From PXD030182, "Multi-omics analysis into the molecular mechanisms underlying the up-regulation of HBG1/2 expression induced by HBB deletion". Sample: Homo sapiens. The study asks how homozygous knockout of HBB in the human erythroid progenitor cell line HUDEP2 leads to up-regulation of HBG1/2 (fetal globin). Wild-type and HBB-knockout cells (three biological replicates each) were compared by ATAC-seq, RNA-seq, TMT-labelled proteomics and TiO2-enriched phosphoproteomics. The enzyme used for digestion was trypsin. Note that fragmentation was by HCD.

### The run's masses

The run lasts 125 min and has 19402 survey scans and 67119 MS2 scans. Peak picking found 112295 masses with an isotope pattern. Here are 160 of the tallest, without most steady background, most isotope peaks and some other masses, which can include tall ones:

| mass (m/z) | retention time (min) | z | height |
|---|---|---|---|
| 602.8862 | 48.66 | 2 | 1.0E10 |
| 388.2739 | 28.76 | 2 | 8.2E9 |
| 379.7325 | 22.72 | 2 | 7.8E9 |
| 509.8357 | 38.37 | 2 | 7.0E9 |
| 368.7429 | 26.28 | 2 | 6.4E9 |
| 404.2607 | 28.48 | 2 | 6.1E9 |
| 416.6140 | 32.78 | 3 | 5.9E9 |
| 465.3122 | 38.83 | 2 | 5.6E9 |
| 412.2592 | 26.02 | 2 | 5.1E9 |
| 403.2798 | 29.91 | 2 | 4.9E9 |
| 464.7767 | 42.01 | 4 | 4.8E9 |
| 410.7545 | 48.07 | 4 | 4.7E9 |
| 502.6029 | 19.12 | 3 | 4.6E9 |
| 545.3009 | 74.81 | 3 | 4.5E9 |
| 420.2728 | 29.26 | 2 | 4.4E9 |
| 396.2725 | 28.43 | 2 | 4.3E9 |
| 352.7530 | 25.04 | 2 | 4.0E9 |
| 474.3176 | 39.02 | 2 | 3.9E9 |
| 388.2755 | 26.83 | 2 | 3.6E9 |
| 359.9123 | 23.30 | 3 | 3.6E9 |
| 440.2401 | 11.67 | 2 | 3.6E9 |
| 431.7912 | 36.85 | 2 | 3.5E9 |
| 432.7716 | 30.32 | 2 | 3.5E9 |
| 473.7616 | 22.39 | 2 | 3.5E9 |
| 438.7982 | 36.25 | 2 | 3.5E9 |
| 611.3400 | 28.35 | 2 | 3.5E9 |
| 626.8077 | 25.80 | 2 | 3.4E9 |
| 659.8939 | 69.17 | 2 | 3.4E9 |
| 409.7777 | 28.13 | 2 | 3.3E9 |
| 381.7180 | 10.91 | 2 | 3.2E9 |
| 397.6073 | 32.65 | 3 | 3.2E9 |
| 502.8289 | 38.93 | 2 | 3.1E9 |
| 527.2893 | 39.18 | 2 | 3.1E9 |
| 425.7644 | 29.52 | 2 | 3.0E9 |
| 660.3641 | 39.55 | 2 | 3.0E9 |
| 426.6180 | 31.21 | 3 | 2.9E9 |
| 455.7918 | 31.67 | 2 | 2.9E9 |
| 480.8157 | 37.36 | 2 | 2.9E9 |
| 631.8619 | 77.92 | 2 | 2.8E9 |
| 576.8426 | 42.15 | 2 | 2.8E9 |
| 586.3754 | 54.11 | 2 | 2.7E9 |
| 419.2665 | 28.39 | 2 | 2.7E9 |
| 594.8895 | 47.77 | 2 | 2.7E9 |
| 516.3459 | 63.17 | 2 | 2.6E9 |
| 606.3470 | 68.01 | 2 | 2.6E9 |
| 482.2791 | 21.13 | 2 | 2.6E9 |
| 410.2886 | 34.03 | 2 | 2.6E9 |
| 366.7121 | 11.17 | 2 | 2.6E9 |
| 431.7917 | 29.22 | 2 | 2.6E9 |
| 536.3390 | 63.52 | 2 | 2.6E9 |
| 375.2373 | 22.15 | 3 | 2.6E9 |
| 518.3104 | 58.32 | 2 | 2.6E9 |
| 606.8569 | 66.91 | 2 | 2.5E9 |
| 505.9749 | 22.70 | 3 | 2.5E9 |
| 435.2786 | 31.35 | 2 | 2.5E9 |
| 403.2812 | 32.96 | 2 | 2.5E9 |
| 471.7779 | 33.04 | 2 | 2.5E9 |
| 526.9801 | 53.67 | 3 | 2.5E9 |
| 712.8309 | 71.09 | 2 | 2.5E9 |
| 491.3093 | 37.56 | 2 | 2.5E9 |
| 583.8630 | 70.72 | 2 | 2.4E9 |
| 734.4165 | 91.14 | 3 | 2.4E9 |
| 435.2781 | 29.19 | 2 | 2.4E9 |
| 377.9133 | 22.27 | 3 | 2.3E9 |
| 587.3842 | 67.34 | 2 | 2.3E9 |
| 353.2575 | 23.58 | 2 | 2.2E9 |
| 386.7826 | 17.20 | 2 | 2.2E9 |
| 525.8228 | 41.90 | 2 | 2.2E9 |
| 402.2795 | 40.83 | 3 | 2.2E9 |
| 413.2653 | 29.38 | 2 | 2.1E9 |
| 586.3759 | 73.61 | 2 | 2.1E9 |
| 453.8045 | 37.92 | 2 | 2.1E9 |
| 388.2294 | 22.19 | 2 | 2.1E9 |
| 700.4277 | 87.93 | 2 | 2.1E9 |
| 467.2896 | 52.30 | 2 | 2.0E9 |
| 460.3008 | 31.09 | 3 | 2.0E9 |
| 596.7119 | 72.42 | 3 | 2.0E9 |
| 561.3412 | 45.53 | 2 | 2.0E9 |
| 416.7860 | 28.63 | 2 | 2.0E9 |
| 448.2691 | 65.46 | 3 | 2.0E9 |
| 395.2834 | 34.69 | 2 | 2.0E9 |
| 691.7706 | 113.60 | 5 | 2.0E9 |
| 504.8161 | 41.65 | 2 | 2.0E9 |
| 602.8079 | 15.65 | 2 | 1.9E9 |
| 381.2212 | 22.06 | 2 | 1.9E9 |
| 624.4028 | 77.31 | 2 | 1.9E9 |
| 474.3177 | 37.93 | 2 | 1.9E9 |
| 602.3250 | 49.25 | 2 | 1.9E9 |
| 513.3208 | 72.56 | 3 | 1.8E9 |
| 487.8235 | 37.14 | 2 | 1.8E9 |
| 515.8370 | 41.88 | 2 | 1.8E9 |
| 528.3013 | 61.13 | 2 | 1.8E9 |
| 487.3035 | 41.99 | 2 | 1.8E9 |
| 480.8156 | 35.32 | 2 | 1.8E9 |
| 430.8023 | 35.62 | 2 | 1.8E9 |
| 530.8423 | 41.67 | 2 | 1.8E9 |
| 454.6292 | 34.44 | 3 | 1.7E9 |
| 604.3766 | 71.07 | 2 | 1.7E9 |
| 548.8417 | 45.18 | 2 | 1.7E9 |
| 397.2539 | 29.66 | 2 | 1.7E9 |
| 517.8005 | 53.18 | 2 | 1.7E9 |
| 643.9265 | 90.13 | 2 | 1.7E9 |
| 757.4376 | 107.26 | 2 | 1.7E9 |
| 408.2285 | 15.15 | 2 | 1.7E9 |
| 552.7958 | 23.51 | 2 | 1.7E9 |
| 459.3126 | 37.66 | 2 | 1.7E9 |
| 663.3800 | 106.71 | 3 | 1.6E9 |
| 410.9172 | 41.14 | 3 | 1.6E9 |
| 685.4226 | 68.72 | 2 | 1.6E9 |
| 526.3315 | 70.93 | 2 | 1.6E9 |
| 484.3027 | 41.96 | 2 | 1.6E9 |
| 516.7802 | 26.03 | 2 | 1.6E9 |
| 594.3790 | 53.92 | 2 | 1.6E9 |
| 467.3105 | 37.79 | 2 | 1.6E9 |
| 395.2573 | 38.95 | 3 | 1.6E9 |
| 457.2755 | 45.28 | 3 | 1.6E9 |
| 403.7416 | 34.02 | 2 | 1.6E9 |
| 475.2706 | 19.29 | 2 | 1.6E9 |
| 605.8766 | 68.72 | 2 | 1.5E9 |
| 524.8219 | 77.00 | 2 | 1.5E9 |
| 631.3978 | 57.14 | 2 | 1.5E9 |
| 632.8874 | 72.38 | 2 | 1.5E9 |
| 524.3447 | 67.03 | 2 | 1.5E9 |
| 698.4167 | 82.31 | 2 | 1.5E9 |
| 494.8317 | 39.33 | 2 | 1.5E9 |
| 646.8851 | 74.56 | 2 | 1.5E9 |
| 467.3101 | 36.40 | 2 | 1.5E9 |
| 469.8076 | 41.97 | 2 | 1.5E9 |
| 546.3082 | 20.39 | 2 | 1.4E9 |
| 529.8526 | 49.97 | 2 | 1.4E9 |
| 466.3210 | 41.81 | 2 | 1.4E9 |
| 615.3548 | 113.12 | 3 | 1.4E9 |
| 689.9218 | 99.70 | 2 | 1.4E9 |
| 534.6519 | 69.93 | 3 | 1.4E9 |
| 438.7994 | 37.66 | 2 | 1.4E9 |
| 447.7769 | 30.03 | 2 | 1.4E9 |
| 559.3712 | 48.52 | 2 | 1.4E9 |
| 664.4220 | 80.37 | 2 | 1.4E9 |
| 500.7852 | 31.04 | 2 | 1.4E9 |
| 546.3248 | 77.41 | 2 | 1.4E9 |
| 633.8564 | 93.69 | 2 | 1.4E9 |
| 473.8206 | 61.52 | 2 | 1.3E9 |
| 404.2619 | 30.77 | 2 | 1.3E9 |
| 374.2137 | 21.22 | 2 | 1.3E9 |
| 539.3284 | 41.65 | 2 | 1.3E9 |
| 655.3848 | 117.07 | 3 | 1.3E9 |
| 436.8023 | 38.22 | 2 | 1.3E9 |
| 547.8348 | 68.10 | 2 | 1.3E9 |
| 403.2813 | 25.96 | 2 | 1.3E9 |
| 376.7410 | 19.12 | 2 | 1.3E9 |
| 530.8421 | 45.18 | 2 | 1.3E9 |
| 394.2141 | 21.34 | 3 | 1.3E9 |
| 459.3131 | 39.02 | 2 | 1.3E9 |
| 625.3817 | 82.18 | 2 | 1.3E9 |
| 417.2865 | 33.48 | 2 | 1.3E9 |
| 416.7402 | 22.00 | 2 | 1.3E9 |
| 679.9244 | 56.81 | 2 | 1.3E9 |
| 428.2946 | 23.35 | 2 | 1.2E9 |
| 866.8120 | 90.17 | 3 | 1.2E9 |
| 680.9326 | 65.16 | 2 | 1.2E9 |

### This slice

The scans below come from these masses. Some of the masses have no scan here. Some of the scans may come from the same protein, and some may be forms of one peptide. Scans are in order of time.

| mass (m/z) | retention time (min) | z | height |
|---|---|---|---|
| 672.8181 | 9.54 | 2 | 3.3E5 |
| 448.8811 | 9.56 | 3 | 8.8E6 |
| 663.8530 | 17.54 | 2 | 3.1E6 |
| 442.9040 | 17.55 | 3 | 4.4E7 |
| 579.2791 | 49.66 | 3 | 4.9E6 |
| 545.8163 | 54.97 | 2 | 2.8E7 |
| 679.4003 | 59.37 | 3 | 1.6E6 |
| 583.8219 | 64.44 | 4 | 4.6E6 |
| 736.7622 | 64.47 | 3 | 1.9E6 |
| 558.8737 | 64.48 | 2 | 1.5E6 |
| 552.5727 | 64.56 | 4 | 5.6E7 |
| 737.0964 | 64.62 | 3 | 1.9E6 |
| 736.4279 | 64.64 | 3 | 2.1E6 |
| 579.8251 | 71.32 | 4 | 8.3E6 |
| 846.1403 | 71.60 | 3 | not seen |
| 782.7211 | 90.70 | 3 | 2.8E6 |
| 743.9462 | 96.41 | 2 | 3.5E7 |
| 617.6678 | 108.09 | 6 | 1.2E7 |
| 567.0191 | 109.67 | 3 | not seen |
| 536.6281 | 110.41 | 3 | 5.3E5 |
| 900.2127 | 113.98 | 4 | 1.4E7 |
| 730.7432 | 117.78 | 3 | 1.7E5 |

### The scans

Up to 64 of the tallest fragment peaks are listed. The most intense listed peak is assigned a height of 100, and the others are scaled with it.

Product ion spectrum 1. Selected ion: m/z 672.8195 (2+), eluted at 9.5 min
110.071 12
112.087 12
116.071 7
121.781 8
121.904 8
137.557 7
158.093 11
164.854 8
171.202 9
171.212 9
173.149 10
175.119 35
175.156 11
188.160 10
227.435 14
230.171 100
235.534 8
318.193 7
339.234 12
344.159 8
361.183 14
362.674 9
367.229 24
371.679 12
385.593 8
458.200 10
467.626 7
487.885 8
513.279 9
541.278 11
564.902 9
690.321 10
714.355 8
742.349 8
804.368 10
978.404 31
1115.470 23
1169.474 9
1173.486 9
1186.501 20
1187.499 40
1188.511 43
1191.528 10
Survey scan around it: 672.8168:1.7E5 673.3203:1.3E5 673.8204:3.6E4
Shortlist:
- [+229.1629]-HC[+71.0371]NSQNGER [90%]
Protein: Cytosolic acyl coenzyme A thioester hydrolase (ACOT7, O00154)
Fragment matches: 175.119 -> y1, 361.183 -> y3, 690.321 -> y6, 804.368 -> y7, 978.404 -> y8, 367.229 -> b1, 541.278 -> b2, 742.349 -> b4, 371.679 -> b4++, 158.093 -> y1-NH3, 344.159 -> y3-NH3, 458.200 -> y4-NH3, 362.674 -> b4-H2O++, 339.234 -> a1, 513.279 -> a2, 714.355 -> a4, 110.071 -> H immonium, 112.087 -> R-NH3 immonium, 230.171 -> cleaved tag

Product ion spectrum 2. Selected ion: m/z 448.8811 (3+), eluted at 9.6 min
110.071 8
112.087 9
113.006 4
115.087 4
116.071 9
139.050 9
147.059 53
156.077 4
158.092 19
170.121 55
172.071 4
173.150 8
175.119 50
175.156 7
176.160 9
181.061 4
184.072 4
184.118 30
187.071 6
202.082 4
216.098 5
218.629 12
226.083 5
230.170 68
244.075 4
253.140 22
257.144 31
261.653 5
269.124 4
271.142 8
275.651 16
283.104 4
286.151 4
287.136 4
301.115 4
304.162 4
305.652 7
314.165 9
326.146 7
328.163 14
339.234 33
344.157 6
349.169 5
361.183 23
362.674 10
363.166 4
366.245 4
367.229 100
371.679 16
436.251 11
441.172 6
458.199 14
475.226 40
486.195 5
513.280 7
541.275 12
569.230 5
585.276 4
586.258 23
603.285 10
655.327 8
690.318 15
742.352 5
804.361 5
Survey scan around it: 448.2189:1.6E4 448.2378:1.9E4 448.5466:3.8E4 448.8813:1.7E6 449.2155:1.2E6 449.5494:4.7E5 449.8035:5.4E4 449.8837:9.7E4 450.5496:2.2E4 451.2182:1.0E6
The same neutral mass as scan 1, at another charge and at about the same time. The peaks in common include that scan's b1, b2, b4, b4++, y1, y3, y6 and y7.
Shortlist:
- [+229.1629]-HC[+71.0371]NSQNGER [90%]
Protein: Cytosolic acyl coenzyme A thioester hydrolase (ACOT7, O00154)
Fragment matches: 175.119 -> y1, 304.162 -> y2, 361.183 -> y3, 475.226 -> y4, 603.285 -> y5, 690.318 -> y6, 804.361 -> y7, 367.229 -> b1, 184.118 -> b1++, 541.275 -> b2, 271.142 -> b2++, 328.163 -> b3++, 742.352 -> b4, 371.679 -> b4++, 158.092 -> y1-NH3, 286.151 -> y2-H2O, 287.136 -> y2-NH3, 344.157 -> y3-NH3, 458.199 -> y4-NH3, 585.276 -> y5-H2O, 586.258 -> y5-NH3, 362.674 -> b4-H2O++, 363.166 -> b4-NH3++, 339.234 -> a1, 513.280 -> a2, 172.071 -> int NG, 184.072 -> int NS-H2O, 187.071 -> int GE, 202.082 -> int NS, 216.098 -> int SQ, 283.104 -> int NGE-H2O, 301.115 -> int NGE, 110.071 -> H immonium, 112.087 -> R-NH3 immonium, 230.170 -> cleaved tag

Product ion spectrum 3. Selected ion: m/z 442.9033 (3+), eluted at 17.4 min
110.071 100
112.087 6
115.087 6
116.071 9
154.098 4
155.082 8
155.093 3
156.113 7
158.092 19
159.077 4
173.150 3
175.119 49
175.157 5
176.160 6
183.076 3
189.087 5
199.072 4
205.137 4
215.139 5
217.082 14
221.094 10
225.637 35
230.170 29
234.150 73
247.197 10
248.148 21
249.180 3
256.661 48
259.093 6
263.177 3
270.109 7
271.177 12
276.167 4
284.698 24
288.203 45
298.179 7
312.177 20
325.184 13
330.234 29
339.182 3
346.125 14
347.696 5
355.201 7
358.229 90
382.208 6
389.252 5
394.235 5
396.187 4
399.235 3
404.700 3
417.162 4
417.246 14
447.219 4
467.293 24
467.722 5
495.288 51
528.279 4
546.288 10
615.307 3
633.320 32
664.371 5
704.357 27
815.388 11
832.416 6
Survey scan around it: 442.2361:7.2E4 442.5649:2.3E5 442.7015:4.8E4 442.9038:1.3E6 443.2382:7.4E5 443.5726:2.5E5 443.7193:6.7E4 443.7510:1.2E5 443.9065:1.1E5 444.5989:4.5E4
Shortlist:
- [TMT6plex]-QHQASEEIR [99%]
Protein: Spectrin beta chain, erythrocytic (SPTB, P11277)
Fragment matches: 175.119 -> y1, 288.203 -> y2, 417.246 -> y3, 546.288 -> y4, 633.320 -> y5, 704.357 -> y6, 832.416 -> y7, 358.229 -> b1, 495.288 -> b2, 248.148 -> b2++, 312.177 -> b3++, 347.696 -> b4++, 158.092 -> y1-NH3, 271.177 -> y2-NH3, 399.235 -> y3-H2O, 528.279 -> y4-H2O, 615.307 -> y5-H2O, 815.388 -> y7-NH3, 339.182 -> b4-NH3++, 382.208 -> b5-H2O++, 447.219 -> b6-NH3++, 330.234 -> a1, 467.293 -> a2, 159.077 -> int AS, 189.087 -> int SE-CO, 199.072 -> int SE-H2O, 217.082 -> int SE, 259.093 -> int EE, 346.125 -> int SEE, 417.162 -> int ASEE, 110.071 -> H immonium, 112.087 -> R-NH3 immonium, 230.170 -> cleaved tag

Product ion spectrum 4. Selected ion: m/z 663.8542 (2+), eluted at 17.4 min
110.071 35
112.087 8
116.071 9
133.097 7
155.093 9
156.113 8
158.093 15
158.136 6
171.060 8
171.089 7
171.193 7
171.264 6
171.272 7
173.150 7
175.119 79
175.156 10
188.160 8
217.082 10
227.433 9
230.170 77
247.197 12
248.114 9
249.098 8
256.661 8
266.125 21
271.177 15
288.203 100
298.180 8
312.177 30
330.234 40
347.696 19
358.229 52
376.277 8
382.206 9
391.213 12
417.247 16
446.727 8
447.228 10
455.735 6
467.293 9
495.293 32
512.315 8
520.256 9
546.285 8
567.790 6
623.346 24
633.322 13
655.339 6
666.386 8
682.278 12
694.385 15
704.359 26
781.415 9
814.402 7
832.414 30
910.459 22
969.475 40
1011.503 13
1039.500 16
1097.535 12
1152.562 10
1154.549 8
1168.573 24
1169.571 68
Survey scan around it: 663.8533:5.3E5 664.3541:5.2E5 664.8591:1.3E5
Same neutral mass as scan 3, in a different charge state and at about the same time. The peaks in common include that scan's b4++, y1, y2, y3, y4, y5, y6 and y7.
Shortlist:
- [TMT6plex]-QHQASEEIR [99%]
Protein: Spectrin beta chain, erythrocytic (SPTB, P11277)
Fragment matches: 175.119 -> y1, 288.203 -> y2, 417.247 -> y3, 546.285 -> y4, 633.322 -> y5, 704.359 -> y6, 832.414 -> y7, 969.475 -> y8, 358.229 -> b1, 495.293 -> b2, 623.346 -> b3, 694.385 -> b4, 347.696 -> b4++, 781.415 -> b5, 391.213 -> b5++, 910.459 -> b6, 455.735 -> b6++, 1039.500 -> b7, 520.256 -> b7++, 158.093 -> y1-NH3, 271.177 -> y2-NH3, 814.402 -> y7-H2O, 382.206 -> b5-H2O++, 446.727 -> b6-H2O++, 567.790 -> b8-H2O++, 330.234 -> a1, 467.293 -> a2, 666.386 -> a4, 1011.503 -> a7, 655.339 -> prec-NH3++, 217.082 -> int SE, 266.125 -> int HQ, 110.071 -> H immonium, 112.087 -> R-NH3 immonium, 230.170 -> cleaved tag

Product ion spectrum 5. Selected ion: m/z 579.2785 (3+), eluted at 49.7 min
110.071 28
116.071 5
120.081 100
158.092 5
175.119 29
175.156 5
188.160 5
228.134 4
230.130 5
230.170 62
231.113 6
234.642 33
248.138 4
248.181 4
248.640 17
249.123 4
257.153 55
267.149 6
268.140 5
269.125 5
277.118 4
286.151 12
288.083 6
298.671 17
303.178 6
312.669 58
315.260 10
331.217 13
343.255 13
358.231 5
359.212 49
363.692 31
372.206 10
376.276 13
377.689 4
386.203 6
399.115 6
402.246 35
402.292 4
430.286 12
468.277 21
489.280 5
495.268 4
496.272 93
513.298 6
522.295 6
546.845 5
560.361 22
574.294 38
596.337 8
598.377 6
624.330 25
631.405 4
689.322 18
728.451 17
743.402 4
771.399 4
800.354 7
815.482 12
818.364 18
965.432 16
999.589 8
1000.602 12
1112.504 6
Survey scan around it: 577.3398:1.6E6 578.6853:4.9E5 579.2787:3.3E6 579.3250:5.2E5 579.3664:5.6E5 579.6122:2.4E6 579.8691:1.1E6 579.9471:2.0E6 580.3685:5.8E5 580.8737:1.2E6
Shortlist:
- [TMT6plex]-EHQFFEDGDVQR [99%]
Protein: Isoform 1 of Zinc finger protein 511 (ZNF511, Q8NB15-1) (or a close relative)
Fragment matches: 175.119 -> y1, 303.178 -> y2, 402.246 -> y3, 574.294 -> y5, 689.322 -> y6, 818.364 -> y7, 965.432 -> y8, 1112.504 -> y9, 359.212 -> b1, 496.272 -> b2, 248.640 -> b2++, 624.330 -> b3, 312.669 -> b3++, 771.399 -> b4, 386.203 -> b4++, 158.092 -> y1-NH3, 286.151 -> y2-NH3, 800.354 -> y7-H2O, 377.689 -> b4-NH3++, 331.217 -> a1, 468.277 -> a2, 596.337 -> a3, 743.402 -> a4, 228.134 -> int VQ, 249.123 -> int FE-CO, 277.118 -> int FE, 288.083 -> int DGD, 110.071 -> H immonium, 120.081 -> F immonium, 230.170 -> cleaved tag

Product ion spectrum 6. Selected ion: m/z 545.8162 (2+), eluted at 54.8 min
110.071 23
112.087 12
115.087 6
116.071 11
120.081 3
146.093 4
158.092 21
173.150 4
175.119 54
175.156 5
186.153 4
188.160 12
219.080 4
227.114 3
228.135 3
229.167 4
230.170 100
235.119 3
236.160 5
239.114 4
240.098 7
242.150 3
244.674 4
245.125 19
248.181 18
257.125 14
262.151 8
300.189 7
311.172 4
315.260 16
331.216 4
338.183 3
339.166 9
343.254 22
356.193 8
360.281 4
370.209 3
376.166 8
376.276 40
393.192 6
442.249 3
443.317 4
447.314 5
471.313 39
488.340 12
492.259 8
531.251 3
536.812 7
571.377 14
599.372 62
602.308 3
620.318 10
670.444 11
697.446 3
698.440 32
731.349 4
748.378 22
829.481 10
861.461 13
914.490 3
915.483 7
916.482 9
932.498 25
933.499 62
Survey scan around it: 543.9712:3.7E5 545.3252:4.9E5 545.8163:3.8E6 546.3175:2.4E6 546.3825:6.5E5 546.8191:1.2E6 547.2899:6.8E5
Shortlist:
- [TMT6plex]-LQQVMSR [99%]
Protein: Spectrin beta chain, erythrocytic (SPTB, P11277)
Fragment matches: 175.119 -> y1, 262.151 -> y2, 393.192 -> y3, 492.259 -> y4, 620.318 -> y5, 748.378 -> y6, 343.254 -> b1, 471.313 -> b2, 599.372 -> b3, 698.440 -> b4, 829.481 -> b5, 158.092 -> y1-NH3, 245.125 -> y2-NH3, 376.166 -> y3-NH3, 602.308 -> y5-H2O, 731.349 -> y6-NH3, 315.260 -> a1, 443.317 -> a2, 571.377 -> a3, 670.444 -> a4, 536.812 -> prec-H2O++, 219.080 -> int MS, 228.135 -> int QV, 257.125 -> int QQ, 356.193 -> int QQV, 112.087 -> R-NH3 immonium, 230.170 -> cleaved tag

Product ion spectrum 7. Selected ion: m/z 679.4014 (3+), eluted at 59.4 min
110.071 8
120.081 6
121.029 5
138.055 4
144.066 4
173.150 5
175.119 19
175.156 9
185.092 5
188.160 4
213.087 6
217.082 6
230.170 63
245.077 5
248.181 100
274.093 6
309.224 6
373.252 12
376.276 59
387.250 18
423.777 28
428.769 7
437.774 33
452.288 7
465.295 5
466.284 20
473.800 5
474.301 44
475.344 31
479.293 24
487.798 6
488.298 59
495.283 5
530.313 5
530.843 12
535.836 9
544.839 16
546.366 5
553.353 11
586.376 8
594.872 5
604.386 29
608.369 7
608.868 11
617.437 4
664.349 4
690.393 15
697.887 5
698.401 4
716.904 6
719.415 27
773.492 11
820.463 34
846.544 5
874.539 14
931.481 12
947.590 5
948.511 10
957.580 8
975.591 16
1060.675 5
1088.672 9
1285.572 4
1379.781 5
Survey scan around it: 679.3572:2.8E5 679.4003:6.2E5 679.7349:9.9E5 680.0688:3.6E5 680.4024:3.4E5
Shortlist: no reliable match

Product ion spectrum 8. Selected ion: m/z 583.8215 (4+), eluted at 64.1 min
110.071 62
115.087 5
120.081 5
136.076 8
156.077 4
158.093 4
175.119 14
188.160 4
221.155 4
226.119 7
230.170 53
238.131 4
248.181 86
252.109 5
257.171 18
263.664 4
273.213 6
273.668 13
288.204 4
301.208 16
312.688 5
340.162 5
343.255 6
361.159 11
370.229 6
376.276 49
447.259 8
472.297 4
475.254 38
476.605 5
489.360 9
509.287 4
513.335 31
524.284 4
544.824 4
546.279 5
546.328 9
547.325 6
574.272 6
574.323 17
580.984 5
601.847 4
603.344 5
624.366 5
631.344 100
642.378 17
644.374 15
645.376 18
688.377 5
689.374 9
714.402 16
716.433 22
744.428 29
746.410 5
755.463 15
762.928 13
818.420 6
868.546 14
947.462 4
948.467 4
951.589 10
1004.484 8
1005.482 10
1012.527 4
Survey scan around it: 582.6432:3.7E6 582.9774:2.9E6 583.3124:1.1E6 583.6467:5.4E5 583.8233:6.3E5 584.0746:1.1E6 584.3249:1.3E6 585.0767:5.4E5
Shortlist:
- [+229.1629]-AC[+71.0371]VGLPPQNHM[+15.9949]LLEHK[+229.1629] [90%]
Protein: Inositol-3-phosphate synthase 1 (ISYNA1, Q9NPH2)
Fragment matches: 376.276 -> y1, 513.335 -> y2, 257.171 -> y2++, 642.378 -> y3, 755.463 -> y4, 868.546 -> y5, 301.208 -> b1, 475.254 -> b2, 574.323 -> b3, 631.344 -> b4, 744.428 -> b5, 624.366 -> y3-H2O, 312.688 -> y3-H2O++, 951.589 -> y6-CH4SO, 273.213 -> a1, 447.259 -> a2, 546.328 -> a3, 716.433 -> a5, 226.119 -> int PQ, 252.109 -> int NH, 340.162 -> int PQN, 574.272 -> int PPQNH, 110.071 -> H immonium, 230.170 -> cleaved tag

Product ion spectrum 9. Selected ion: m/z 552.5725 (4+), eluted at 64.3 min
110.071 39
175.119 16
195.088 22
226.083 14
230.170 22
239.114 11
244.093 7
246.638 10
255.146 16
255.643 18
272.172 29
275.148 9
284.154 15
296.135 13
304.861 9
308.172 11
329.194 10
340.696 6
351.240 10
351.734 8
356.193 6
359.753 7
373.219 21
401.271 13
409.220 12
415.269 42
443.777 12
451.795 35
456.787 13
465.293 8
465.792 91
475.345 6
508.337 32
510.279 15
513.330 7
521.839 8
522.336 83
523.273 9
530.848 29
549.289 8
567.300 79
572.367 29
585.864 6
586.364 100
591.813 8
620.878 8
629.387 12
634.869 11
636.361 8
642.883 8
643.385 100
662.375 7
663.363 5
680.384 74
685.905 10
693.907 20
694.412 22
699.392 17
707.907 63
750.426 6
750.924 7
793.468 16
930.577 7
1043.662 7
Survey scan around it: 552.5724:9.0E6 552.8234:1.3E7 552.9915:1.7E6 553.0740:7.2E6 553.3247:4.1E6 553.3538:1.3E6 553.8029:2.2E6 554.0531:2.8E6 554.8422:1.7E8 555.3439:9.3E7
Shortlist:
- [TMT6plex]-K[TMT6plex]NQTLQNEILGHTPR [99%]
Protein: Spectrin beta chain, erythrocytic (SPTB, P11277)
Fragment matches: 175.119 -> y1, 272.172 -> y2, 373.219 -> y3, 510.279 -> y4, 255.643 -> y4++, 567.300 -> y5, 284.154 -> y5++, 680.384 -> y6, 340.696 -> y6++, 793.468 -> y7, 308.172 -> y8+++, 351.240 -> b2++, 415.269 -> b3++, 930.577 -> b4, 465.792 -> b4++, 1043.662 -> b5, 522.336 -> b5++, 586.364 -> b6++, 643.385 -> b7++, 707.907 -> b8++, 255.146 -> y2-NH3, 356.193 -> y3-NH3, 246.638 -> y4-H2O++, 549.289 -> y5-H2O, 275.148 -> y5-H2O++, 662.375 -> y6-H2O, 663.363 -> y6-NH3, 456.787 -> b4-H2O++, 513.330 -> b5-H2O++, 634.869 -> b7-NH3++, 699.392 -> b8-NH3++, 195.088 -> int GH, 226.083 -> int NE-H2O, 239.114 -> int HT, 244.093 -> int NE, 296.135 -> int GHT, 409.220 -> int LGHT, 110.071 -> H immonium, 230.170 -> cleaved tag

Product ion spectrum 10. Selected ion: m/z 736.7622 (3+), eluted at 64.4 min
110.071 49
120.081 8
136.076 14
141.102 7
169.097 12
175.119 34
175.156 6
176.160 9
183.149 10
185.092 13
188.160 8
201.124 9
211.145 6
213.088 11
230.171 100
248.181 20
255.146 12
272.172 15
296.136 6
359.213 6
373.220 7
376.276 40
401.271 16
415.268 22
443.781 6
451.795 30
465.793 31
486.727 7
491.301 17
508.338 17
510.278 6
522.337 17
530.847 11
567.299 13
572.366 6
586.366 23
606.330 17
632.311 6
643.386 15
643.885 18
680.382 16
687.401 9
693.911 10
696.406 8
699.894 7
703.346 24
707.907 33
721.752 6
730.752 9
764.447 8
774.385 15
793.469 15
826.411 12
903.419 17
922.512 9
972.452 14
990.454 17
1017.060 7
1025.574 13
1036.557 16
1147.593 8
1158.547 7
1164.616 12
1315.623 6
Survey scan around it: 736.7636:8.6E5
Shortlist:
- [TMT6plex]-K[TMT6plex]NQTLQNEILGHTPR picked at isotope +1 [99%]
Protein: Spectrin beta chain, erythrocytic (SPTB, P11277)
Fragment matches: 175.119 -> y1, 272.172 -> y2, 373.220 -> y3, 510.278 -> y4, 567.299 -> y5, 680.382 -> y6, 793.469 -> y7, 922.512 -> y8, 1036.557 -> y9, 1164.616 -> y10, 415.268 -> b3++, 465.793 -> b4++, 522.337 -> b5++, 586.366 -> b6++, 643.386 -> b7++, 707.907 -> b8++, 764.447 -> b9++, 255.146 -> y2-NH3, 1147.593 -> y10-NH3, 730.752 -> prec-NH3+++, 296.136 -> int GHT, 110.071 -> H immonium, 230.171 -> cleaved tag, 643.885 -> b7++ 13C

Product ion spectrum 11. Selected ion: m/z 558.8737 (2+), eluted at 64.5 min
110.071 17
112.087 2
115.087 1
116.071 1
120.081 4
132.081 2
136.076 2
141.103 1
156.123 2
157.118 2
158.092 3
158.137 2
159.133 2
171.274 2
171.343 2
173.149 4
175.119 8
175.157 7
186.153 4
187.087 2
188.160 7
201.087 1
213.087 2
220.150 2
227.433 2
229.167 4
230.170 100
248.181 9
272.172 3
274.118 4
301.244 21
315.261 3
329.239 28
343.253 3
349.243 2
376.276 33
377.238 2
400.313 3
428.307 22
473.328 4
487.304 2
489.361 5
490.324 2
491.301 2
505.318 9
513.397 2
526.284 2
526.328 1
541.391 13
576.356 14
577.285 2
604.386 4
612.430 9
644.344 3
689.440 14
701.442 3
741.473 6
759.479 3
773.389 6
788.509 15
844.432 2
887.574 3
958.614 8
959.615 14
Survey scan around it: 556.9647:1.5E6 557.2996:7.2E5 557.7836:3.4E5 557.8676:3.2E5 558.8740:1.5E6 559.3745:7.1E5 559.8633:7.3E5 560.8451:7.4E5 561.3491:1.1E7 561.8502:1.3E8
Shortlist: no confident match

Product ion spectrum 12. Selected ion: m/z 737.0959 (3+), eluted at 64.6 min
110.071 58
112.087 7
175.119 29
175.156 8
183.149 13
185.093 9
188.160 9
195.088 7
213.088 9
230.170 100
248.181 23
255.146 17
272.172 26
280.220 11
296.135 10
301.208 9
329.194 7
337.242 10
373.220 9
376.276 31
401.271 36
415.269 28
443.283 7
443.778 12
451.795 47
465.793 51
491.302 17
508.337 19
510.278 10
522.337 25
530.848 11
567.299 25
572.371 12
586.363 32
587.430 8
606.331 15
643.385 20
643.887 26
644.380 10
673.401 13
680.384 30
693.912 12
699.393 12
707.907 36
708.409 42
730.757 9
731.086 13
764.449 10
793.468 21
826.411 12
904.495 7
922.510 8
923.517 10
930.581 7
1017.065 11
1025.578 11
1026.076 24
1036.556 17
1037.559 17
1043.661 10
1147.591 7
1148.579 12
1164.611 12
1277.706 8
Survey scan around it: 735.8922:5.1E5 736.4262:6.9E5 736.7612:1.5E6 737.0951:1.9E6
Shortlist:
- [TMT6plex]-K[TMT6plex]NQTLQNEILGHTPR picked at isotope +2 [99%]
Protein: Spectrin beta chain, erythrocytic (SPTB, P11277)
Fragment matches: 175.119 -> y1, 272.172 -> y2, 373.220 -> y3, 510.278 -> y4, 567.299 -> y5, 680.384 -> y6, 793.468 -> y7, 922.510 -> y8, 1036.556 -> y9, 1164.611 -> y10, 1277.706 -> y11, 587.430 -> b1, 415.269 -> b3++, 930.581 -> b4, 465.793 -> b4++, 1043.661 -> b5, 522.337 -> b5++, 586.363 -> b6++, 643.385 -> b7++, 707.907 -> b8++, 764.449 -> b9++, 255.146 -> y2-NH3, 904.495 -> y8-H2O, 1147.591 -> y10-NH3, 699.393 -> b8-NH3++, 730.757 -> prec-NH3+++, 195.088 -> int GH, 296.135 -> int GHT, 110.071 -> H immonium, 112.087 -> R-NH3 immonium, 230.170 -> cleaved tag, 643.887 -> b7++ 13C, 708.409 -> b8++ 13C, 731.086 -> prec-NH3+++ 13C, 923.517 -> y8 13C, 1037.559 -> y9 13C

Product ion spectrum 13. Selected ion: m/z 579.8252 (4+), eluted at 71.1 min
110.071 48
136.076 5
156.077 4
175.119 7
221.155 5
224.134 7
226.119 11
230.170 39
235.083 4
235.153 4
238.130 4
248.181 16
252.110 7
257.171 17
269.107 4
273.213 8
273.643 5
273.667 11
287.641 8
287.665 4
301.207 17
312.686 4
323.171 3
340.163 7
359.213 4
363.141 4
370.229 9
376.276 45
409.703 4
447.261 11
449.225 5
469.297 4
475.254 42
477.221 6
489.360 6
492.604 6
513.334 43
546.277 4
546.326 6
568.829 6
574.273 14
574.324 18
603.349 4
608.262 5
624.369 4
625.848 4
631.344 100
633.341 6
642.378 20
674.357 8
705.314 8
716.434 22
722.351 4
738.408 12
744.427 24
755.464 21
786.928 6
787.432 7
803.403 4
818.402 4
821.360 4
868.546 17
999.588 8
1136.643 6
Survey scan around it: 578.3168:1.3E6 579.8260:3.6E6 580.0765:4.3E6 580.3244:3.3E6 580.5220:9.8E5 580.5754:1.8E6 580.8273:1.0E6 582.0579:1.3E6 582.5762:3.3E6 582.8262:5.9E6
Compared with scan 8, this peptide measures about 15.99 Da lighter. The peaks in common include scan 8's b4, b5, y1, y2, y2++, y3, y4 and y5.
Shortlist:
- [+229.1629]-AC[+71.0371]VGLPPQNHMLLEHK[+229.1629] [90%]
Protein: Inositol-3-phosphate synthase 1 (ISYNA1, Q9NPH2)
Fragment matches: 376.276 -> y1, 513.334 -> y2, 257.171 -> y2++, 642.378 -> y3, 755.464 -> y4, 868.546 -> y5, 999.588 -> y6, 1136.643 -> y7, 568.829 -> y7++, 625.848 -> y8++, 738.408 -> y10++, 492.604 -> y10+++, 786.928 -> y11++, 301.207 -> b1, 475.254 -> b2, 574.324 -> b3, 631.344 -> b4, 744.427 -> b5, 624.369 -> y3-H2O, 312.686 -> y3-H2O++, 273.213 -> a1, 447.261 -> a2, 546.326 -> a3, 603.349 -> a4, 716.434 -> a5, 226.119 -> int PQ, 252.110 -> int NH, 269.107 -> int HM, 323.171 -> int PPQ, 340.163 -> int PQN, 477.221 -> int PQNH, 574.273 -> int PPQNH, 608.262 -> int PQNHM, 705.314 -> int PPQNHM, 110.071 -> H immonium, 230.170 -> cleaved tag, 787.432 -> y11++ 13C

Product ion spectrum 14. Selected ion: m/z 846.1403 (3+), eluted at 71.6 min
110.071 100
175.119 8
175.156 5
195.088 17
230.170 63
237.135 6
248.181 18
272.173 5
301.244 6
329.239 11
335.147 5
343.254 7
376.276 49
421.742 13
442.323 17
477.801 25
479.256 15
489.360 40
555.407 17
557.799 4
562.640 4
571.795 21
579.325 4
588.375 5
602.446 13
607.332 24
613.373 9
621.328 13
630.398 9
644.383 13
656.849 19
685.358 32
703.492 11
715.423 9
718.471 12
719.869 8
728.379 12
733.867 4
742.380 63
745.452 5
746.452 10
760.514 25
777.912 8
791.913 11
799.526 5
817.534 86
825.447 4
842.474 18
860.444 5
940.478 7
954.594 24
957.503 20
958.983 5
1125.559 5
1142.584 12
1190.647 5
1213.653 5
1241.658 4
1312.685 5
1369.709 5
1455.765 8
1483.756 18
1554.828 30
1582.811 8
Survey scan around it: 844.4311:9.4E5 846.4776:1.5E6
Shortlist:
- [TMT6plex]-IMRPDDANVAGNVHGGTILK[TMT6plex] [99%]
Protein: Cytosolic acyl coenzyme A thioester hydrolase (ACOT7, O00154)
Fragment matches: 376.276 -> y1, 489.360 -> y2, 602.446 -> y3, 703.492 -> y4, 760.514 -> y5, 817.534 -> y6, 954.594 -> y7, 477.801 -> y7++, 343.254 -> b1, 630.398 -> b3, 842.474 -> b5, 421.742 -> b5++, 957.503 -> b6, 479.256 -> b6++, 1142.584 -> b8, 571.795 -> b8++, 1241.658 -> b9, 621.328 -> b9++, 1312.685 -> b10, 656.849 -> b10++, 1369.709 -> b11, 685.358 -> b11++, 1483.756 -> b12, 742.380 -> b12++, 1582.811 -> b13, 791.913 -> b13++, 860.444 -> b14++, 799.526 -> y6-H2O, 613.373 -> b3-NH3, 825.447 -> b5-NH3, 940.478 -> b6-NH3, 1125.559 -> b8-NH3, 733.867 -> b12-NH3++, 958.983 -> b17-H2O++, 1213.653 -> a9, 1455.765 -> a12, 1554.828 -> a13, 195.088 -> int HG, 237.135 -> int VH, 110.071 -> H immonium, 230.170 -> cleaved tag

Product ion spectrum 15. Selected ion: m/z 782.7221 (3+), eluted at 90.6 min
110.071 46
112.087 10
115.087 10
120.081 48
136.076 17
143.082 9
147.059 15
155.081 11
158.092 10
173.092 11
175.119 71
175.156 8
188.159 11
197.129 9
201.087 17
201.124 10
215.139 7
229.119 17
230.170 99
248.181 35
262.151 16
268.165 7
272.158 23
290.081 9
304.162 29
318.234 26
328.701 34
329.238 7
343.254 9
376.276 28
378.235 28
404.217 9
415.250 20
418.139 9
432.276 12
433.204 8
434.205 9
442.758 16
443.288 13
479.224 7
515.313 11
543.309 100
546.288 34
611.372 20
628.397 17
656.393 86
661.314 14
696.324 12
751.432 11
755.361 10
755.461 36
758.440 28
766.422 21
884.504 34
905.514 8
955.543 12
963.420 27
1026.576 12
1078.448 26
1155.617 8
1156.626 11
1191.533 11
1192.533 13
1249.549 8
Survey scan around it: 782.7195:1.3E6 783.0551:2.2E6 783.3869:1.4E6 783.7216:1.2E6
Shortlist:
- [+229.1629]-GQQLVEAAEIDC[+71.0371]QDLEER [90%]
Protein: Spectrin beta chain, erythrocytic (SPTB, P11277)
Fragment matches: 175.119 -> y1, 304.162 -> y2, 433.204 -> y3, 546.288 -> y4, 661.314 -> y5, 963.420 -> y7, 1078.448 -> y8, 1191.533 -> y9, 415.250 -> b2, 543.309 -> b3, 656.393 -> b4, 755.461 -> b5, 884.504 -> b6, 955.543 -> b7, 1026.576 -> b8, 1155.617 -> b9, 158.092 -> y1-NH3, 515.313 -> a3, 628.397 -> a4, 115.087 -> int AA-CO, 143.082 -> int AA, 173.092 -> int EA-CO, 201.087 -> int EA, 201.124 -> int VE-CO, 229.119 -> int VE, 290.081 -> int DC[+71.0371], 418.139 -> int DC[+71.0371]Q, 112.087 -> R-NH3 immonium, 230.170 -> cleaved tag, 1156.626 -> b9 13C, 1192.533 -> y9 13C

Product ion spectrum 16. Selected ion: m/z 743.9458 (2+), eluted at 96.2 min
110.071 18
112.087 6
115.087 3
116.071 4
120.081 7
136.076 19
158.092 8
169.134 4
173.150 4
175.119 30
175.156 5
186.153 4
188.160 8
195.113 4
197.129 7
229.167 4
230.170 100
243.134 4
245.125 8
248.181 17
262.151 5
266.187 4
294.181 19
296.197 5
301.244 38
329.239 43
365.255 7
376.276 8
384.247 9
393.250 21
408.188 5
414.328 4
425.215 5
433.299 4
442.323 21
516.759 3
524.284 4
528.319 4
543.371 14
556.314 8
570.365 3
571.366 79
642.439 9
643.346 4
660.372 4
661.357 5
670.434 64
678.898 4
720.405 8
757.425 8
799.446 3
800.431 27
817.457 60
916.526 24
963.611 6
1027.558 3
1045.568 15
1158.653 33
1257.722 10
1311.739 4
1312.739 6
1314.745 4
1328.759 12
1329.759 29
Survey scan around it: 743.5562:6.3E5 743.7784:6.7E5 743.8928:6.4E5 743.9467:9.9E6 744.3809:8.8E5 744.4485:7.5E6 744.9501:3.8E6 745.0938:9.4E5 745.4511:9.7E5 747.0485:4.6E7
Shortlist:
- [TMT6plex]-VLEVPPVVYSR [99%]
Protein: Cytosolic acyl coenzyme A thioester hydrolase (ACOT7, O00154)
Fragment matches: 175.119 -> y1, 262.151 -> y2, 425.215 -> y3, 524.284 -> y4, 720.405 -> y6, 817.457 -> y7, 916.526 -> y8, 1045.568 -> y9, 1158.653 -> y10, 329.239 -> b1, 442.323 -> b2, 571.366 -> b3, 670.434 -> b4, 963.611 -> b7, 158.092 -> y1-NH3, 245.125 -> y2-NH3, 408.188 -> y3-NH3, 799.446 -> y7-H2O, 800.431 -> y7-NH3, 1027.558 -> y9-H2O, 301.244 -> a1, 414.328 -> a2, 543.371 -> a3, 642.439 -> a4, 169.134 -> int VP-CO, 195.113 -> int PP, 197.129 -> int VP, 243.134 -> int LE, 294.181 -> int VPP, 296.197 -> int PVV, 393.250 -> int VPPV, 556.314 -> int PPVVY, 643.346 -> int PPVVYS, 112.087 -> R-NH3 immonium, 136.076 -> Y immonium, 230.170 -> cleaved tag

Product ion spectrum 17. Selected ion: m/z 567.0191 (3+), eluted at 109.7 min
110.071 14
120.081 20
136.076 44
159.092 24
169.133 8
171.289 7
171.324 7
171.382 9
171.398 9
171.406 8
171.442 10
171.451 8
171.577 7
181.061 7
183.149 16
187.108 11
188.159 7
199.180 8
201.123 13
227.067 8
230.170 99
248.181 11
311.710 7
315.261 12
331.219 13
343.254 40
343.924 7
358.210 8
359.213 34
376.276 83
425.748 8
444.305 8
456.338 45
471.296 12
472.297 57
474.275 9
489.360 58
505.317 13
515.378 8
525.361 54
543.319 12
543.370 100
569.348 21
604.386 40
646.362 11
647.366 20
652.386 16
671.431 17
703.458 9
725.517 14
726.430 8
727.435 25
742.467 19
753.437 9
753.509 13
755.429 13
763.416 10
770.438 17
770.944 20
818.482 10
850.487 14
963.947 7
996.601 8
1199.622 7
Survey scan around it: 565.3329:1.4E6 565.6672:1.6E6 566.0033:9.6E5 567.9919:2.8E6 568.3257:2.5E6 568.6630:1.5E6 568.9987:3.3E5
Shortlist:
- [TMT6plex]-LLSPLQDVDIK[TMT6plex] [99%]
Protein: Lysine-specific demethylase 5B (KDM5B, Q9UGL1)
Fragment matches: 376.276 -> y1, 489.360 -> y2, 604.386 -> y3, 703.458 -> y4, 818.482 -> y5, 343.254 -> b1, 456.338 -> b2, 543.370 -> b3, 753.509 -> b5, 996.601 -> b7, 525.361 -> b3-H2O, 315.261 -> a1, 515.378 -> a3, 725.517 -> a5, 230.170 -> cleaved tag
Probably co-isolated: [TMT6plex]-ELPWPPTFEK[TMT6plex] [z=3] - 472.297 -> b2, 505.317 -> y2, 569.348 -> b3, 652.386 -> y3, 753.437 -> y4, 755.429 -> b4, 850.487 -> y5

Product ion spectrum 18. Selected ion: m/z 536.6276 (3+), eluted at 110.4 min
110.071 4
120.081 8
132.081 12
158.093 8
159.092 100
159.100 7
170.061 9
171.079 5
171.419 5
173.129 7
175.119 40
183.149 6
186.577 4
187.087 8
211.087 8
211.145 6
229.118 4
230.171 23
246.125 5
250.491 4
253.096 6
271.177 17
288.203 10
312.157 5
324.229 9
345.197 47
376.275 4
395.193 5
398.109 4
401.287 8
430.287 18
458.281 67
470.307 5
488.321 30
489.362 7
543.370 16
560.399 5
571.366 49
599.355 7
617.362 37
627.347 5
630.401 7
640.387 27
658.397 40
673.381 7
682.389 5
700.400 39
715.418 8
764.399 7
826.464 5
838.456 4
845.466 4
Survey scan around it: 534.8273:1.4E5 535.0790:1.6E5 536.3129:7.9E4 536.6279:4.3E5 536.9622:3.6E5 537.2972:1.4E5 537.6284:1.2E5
Shortlist:
- [TMT6plex]-DLLSWM[Oxidation]ESIIR [99%]
Protein: Spectrin beta chain, erythrocytic (SPTB, P11277)
Fragment matches: 175.119 -> y1, 288.203 -> y2, 401.287 -> y3, 488.321 -> y4, 617.362 -> y5, 764.399 -> y6, 345.197 -> b1, 458.281 -> b2, 571.366 -> b3, 658.397 -> b4, 158.093 -> y1-NH3, 271.177 -> y2-NH3, 470.307 -> y4-H2O, 599.355 -> y5-H2O, 700.400 -> y6-CH4SO, 640.387 -> b4-H2O, 826.464 -> b5-H2O, 430.287 -> a2, 543.370 -> a3, 630.401 -> a4, 159.092 -> W immonium, 230.171 -> cleaved tag

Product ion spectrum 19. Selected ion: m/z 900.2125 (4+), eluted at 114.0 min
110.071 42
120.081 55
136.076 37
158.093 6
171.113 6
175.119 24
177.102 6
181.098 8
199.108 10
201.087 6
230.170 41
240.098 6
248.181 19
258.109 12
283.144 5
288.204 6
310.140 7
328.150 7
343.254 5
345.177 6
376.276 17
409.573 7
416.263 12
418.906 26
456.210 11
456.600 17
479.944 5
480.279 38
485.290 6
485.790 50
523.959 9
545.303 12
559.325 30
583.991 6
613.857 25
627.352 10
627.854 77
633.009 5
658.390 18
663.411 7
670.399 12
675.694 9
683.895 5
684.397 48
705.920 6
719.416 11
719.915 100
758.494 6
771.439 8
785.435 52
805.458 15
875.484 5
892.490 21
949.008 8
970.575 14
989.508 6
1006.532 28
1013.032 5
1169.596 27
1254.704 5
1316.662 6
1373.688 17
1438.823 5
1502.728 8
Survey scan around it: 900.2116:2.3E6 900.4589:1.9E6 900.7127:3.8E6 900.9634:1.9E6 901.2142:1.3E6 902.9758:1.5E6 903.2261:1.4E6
Shortlist:
- [TMT6plex]-GNK[TMT6plex]PDFHLAMPTEQAEGFYNSFLEQLR [99%]
Protein: D-aminoacyl-tRNA deacylase 1 (DTD1, Q8TEA8)
Fragment matches: 175.119 -> y1, 288.204 -> y2, 416.263 -> y3, 545.303 -> y4, 658.390 -> y5, 805.458 -> y6, 892.490 -> y7, 1006.532 -> y8, 1169.596 -> y9, 1316.662 -> y10, 1373.688 -> y11, 1502.728 -> y12, 758.494 -> b3, 970.575 -> b5, 485.790 -> b5++, 559.325 -> b6++, 1254.704 -> b7, 627.854 -> b7++, 418.906 -> b7+++, 684.397 -> b8++, 456.600 -> b8+++, 1438.823 -> b9, 719.915 -> b9++, 480.279 -> b9+++, 785.435 -> b10++, 523.959 -> b10+++, 949.008 -> b13++, 633.009 -> b13+++, 1013.032 -> b14++, 675.694 -> b14+++, 158.093 -> y1-NH3, 989.508 -> y8-NH3, 875.484 -> b12-H2O++, 171.113 -> int PT-CO, 181.098 -> int PT-H2O, 199.108 -> int PT, 201.087 -> int AE, 240.098 -> int EQ-H2O, 258.109 -> int EQ, 310.140 -> int PTE-H2O, 328.150 -> int PTE, 456.210 -> int PTEQ, 110.071 -> H immonium, 120.081 -> F immonium, 136.076 -> Y immonium, 230.170 -> cleaved tag

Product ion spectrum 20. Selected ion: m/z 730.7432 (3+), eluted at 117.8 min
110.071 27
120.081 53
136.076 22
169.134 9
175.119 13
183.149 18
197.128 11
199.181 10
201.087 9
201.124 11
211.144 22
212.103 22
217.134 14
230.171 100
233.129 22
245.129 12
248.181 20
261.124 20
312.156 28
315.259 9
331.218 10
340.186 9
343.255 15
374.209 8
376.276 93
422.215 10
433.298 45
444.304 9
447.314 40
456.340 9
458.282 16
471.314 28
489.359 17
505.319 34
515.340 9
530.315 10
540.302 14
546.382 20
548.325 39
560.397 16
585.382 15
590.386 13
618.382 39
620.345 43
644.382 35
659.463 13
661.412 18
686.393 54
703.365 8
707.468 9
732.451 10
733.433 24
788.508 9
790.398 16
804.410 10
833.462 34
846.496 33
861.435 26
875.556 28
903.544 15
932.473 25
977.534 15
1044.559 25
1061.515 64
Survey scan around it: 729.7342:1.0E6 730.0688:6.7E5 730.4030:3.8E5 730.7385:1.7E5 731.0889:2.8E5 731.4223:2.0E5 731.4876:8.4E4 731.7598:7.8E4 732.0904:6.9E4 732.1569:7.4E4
Shortlist:
- [TMT6plex]-YFYTGAEILGLIDEK[TMT6plex] [99%]
Protein: Spectrin beta chain, erythrocytic (SPTB, P11277)
Fragment matches: 376.276 -> y1, 505.319 -> y2, 620.345 -> y3, 733.433 -> y4, 903.544 -> y6, 540.302 -> b2, 703.365 -> b3, 804.410 -> b4, 861.435 -> b5, 932.473 -> b6, 1061.515 -> b7, 120.081 -> F immonium, 136.076 -> Y immonium, 230.171 -> cleaved tag
Probably co-isolated: [TMT6plex]-LDLDFPNLPYLLDGK[TMT6plex] [z=3] - 433.298 -> y2, 458.282 -> b2, 548.325 -> y3, 661.412 -> y4, 686.393 -> b4, 833.462 -> b5, 1044.559 -> b7

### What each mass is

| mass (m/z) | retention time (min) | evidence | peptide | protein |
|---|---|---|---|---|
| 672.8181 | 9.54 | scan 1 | [+229.1629]-HC[+71.0371]NSQNGER | ACOT7 |
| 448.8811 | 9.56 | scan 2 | [+229.1629]-HC[+71.0371]NSQNGER | ACOT7 |
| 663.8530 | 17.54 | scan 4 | [TMT6plex]-QHQASEEIR | SPTB |
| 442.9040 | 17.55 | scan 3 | [TMT6plex]-QHQASEEIR | SPTB |
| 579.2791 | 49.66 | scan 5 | [TMT6plex]-EHQFFEDGDVQR | ZNF511 (or a close relative) |
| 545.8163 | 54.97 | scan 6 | [TMT6plex]-LQQVMSR | SPTB |
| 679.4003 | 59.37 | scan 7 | unknown | - |
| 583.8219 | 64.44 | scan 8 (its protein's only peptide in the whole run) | [+229.1629]-AC[+71.0371]VGLPPQNHM[+15.9949]LLEHK[+229.1629] | ISYNA1 (rests on one peptide) |
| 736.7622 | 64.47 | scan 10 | [TMT6plex]-K[TMT6plex]NQTLQNEILGHTPR picked at isotope +1 | SPTB |
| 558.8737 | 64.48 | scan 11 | unknown | - |
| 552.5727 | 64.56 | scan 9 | [TMT6plex]-K[TMT6plex]NQTLQNEILGHTPR | SPTB |
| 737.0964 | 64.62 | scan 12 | [TMT6plex]-K[TMT6plex]NQTLQNEILGHTPR picked at isotope +2 | SPTB |
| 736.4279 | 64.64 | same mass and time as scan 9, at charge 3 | [TMT6plex]-K[TMT6plex]NQTLQNEILGHTPR | SPTB |
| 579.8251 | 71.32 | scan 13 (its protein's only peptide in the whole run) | [+229.1629]-AC[+71.0371]VGLPPQNHMLLEHK[+229.1629] | ISYNA1 (rests on one peptide) |
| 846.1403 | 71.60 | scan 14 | [TMT6plex]-IMRPDDANVAGNVHGGTILK[TMT6plex] | ACOT7 |
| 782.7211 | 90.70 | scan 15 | [+229.1629]-GQQLVEAAEIDC[+71.0371]QDLEER | SPTB |
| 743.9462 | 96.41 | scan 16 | [TMT6plex]-VLEVPPVVYSR | ACOT7 |
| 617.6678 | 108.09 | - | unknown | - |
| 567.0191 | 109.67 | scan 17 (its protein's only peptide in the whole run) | [TMT6plex]-LLSPLQDVDIK[TMT6plex] | KDM5B (rests on one peptide) |
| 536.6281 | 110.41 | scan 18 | [TMT6plex]-DLLSWM[Oxidation]ESIIR | SPTB |
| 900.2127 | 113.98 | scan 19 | [TMT6plex]-GNK[TMT6plex]PDFHLAMPTEQAEGFYNSFLEQLR | DTD1 |
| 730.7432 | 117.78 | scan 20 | [TMT6plex]-YFYTGAEILGLIDEK[TMT6plex] | SPTB |

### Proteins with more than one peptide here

- Scans 1, 2, 14 and 16: 3 peptides of Cytosolic acyl coenzyme A thioester hydrolase (ACOT7, O00154). These scans cover residues 59-78, 91-99 and 173-183 of its 380 residues.
- Scans 3, 4, 6, 9, 10, 12, 15, 18 and 20: 6 peptides of Spectrin beta chain, erythrocytic (SPTB, P11277). These scans cover residues 1519-1533, 1541-1558, 1802-1816, 1914-1924, 1973-1981 and 1984-1990 of its 2137 residues.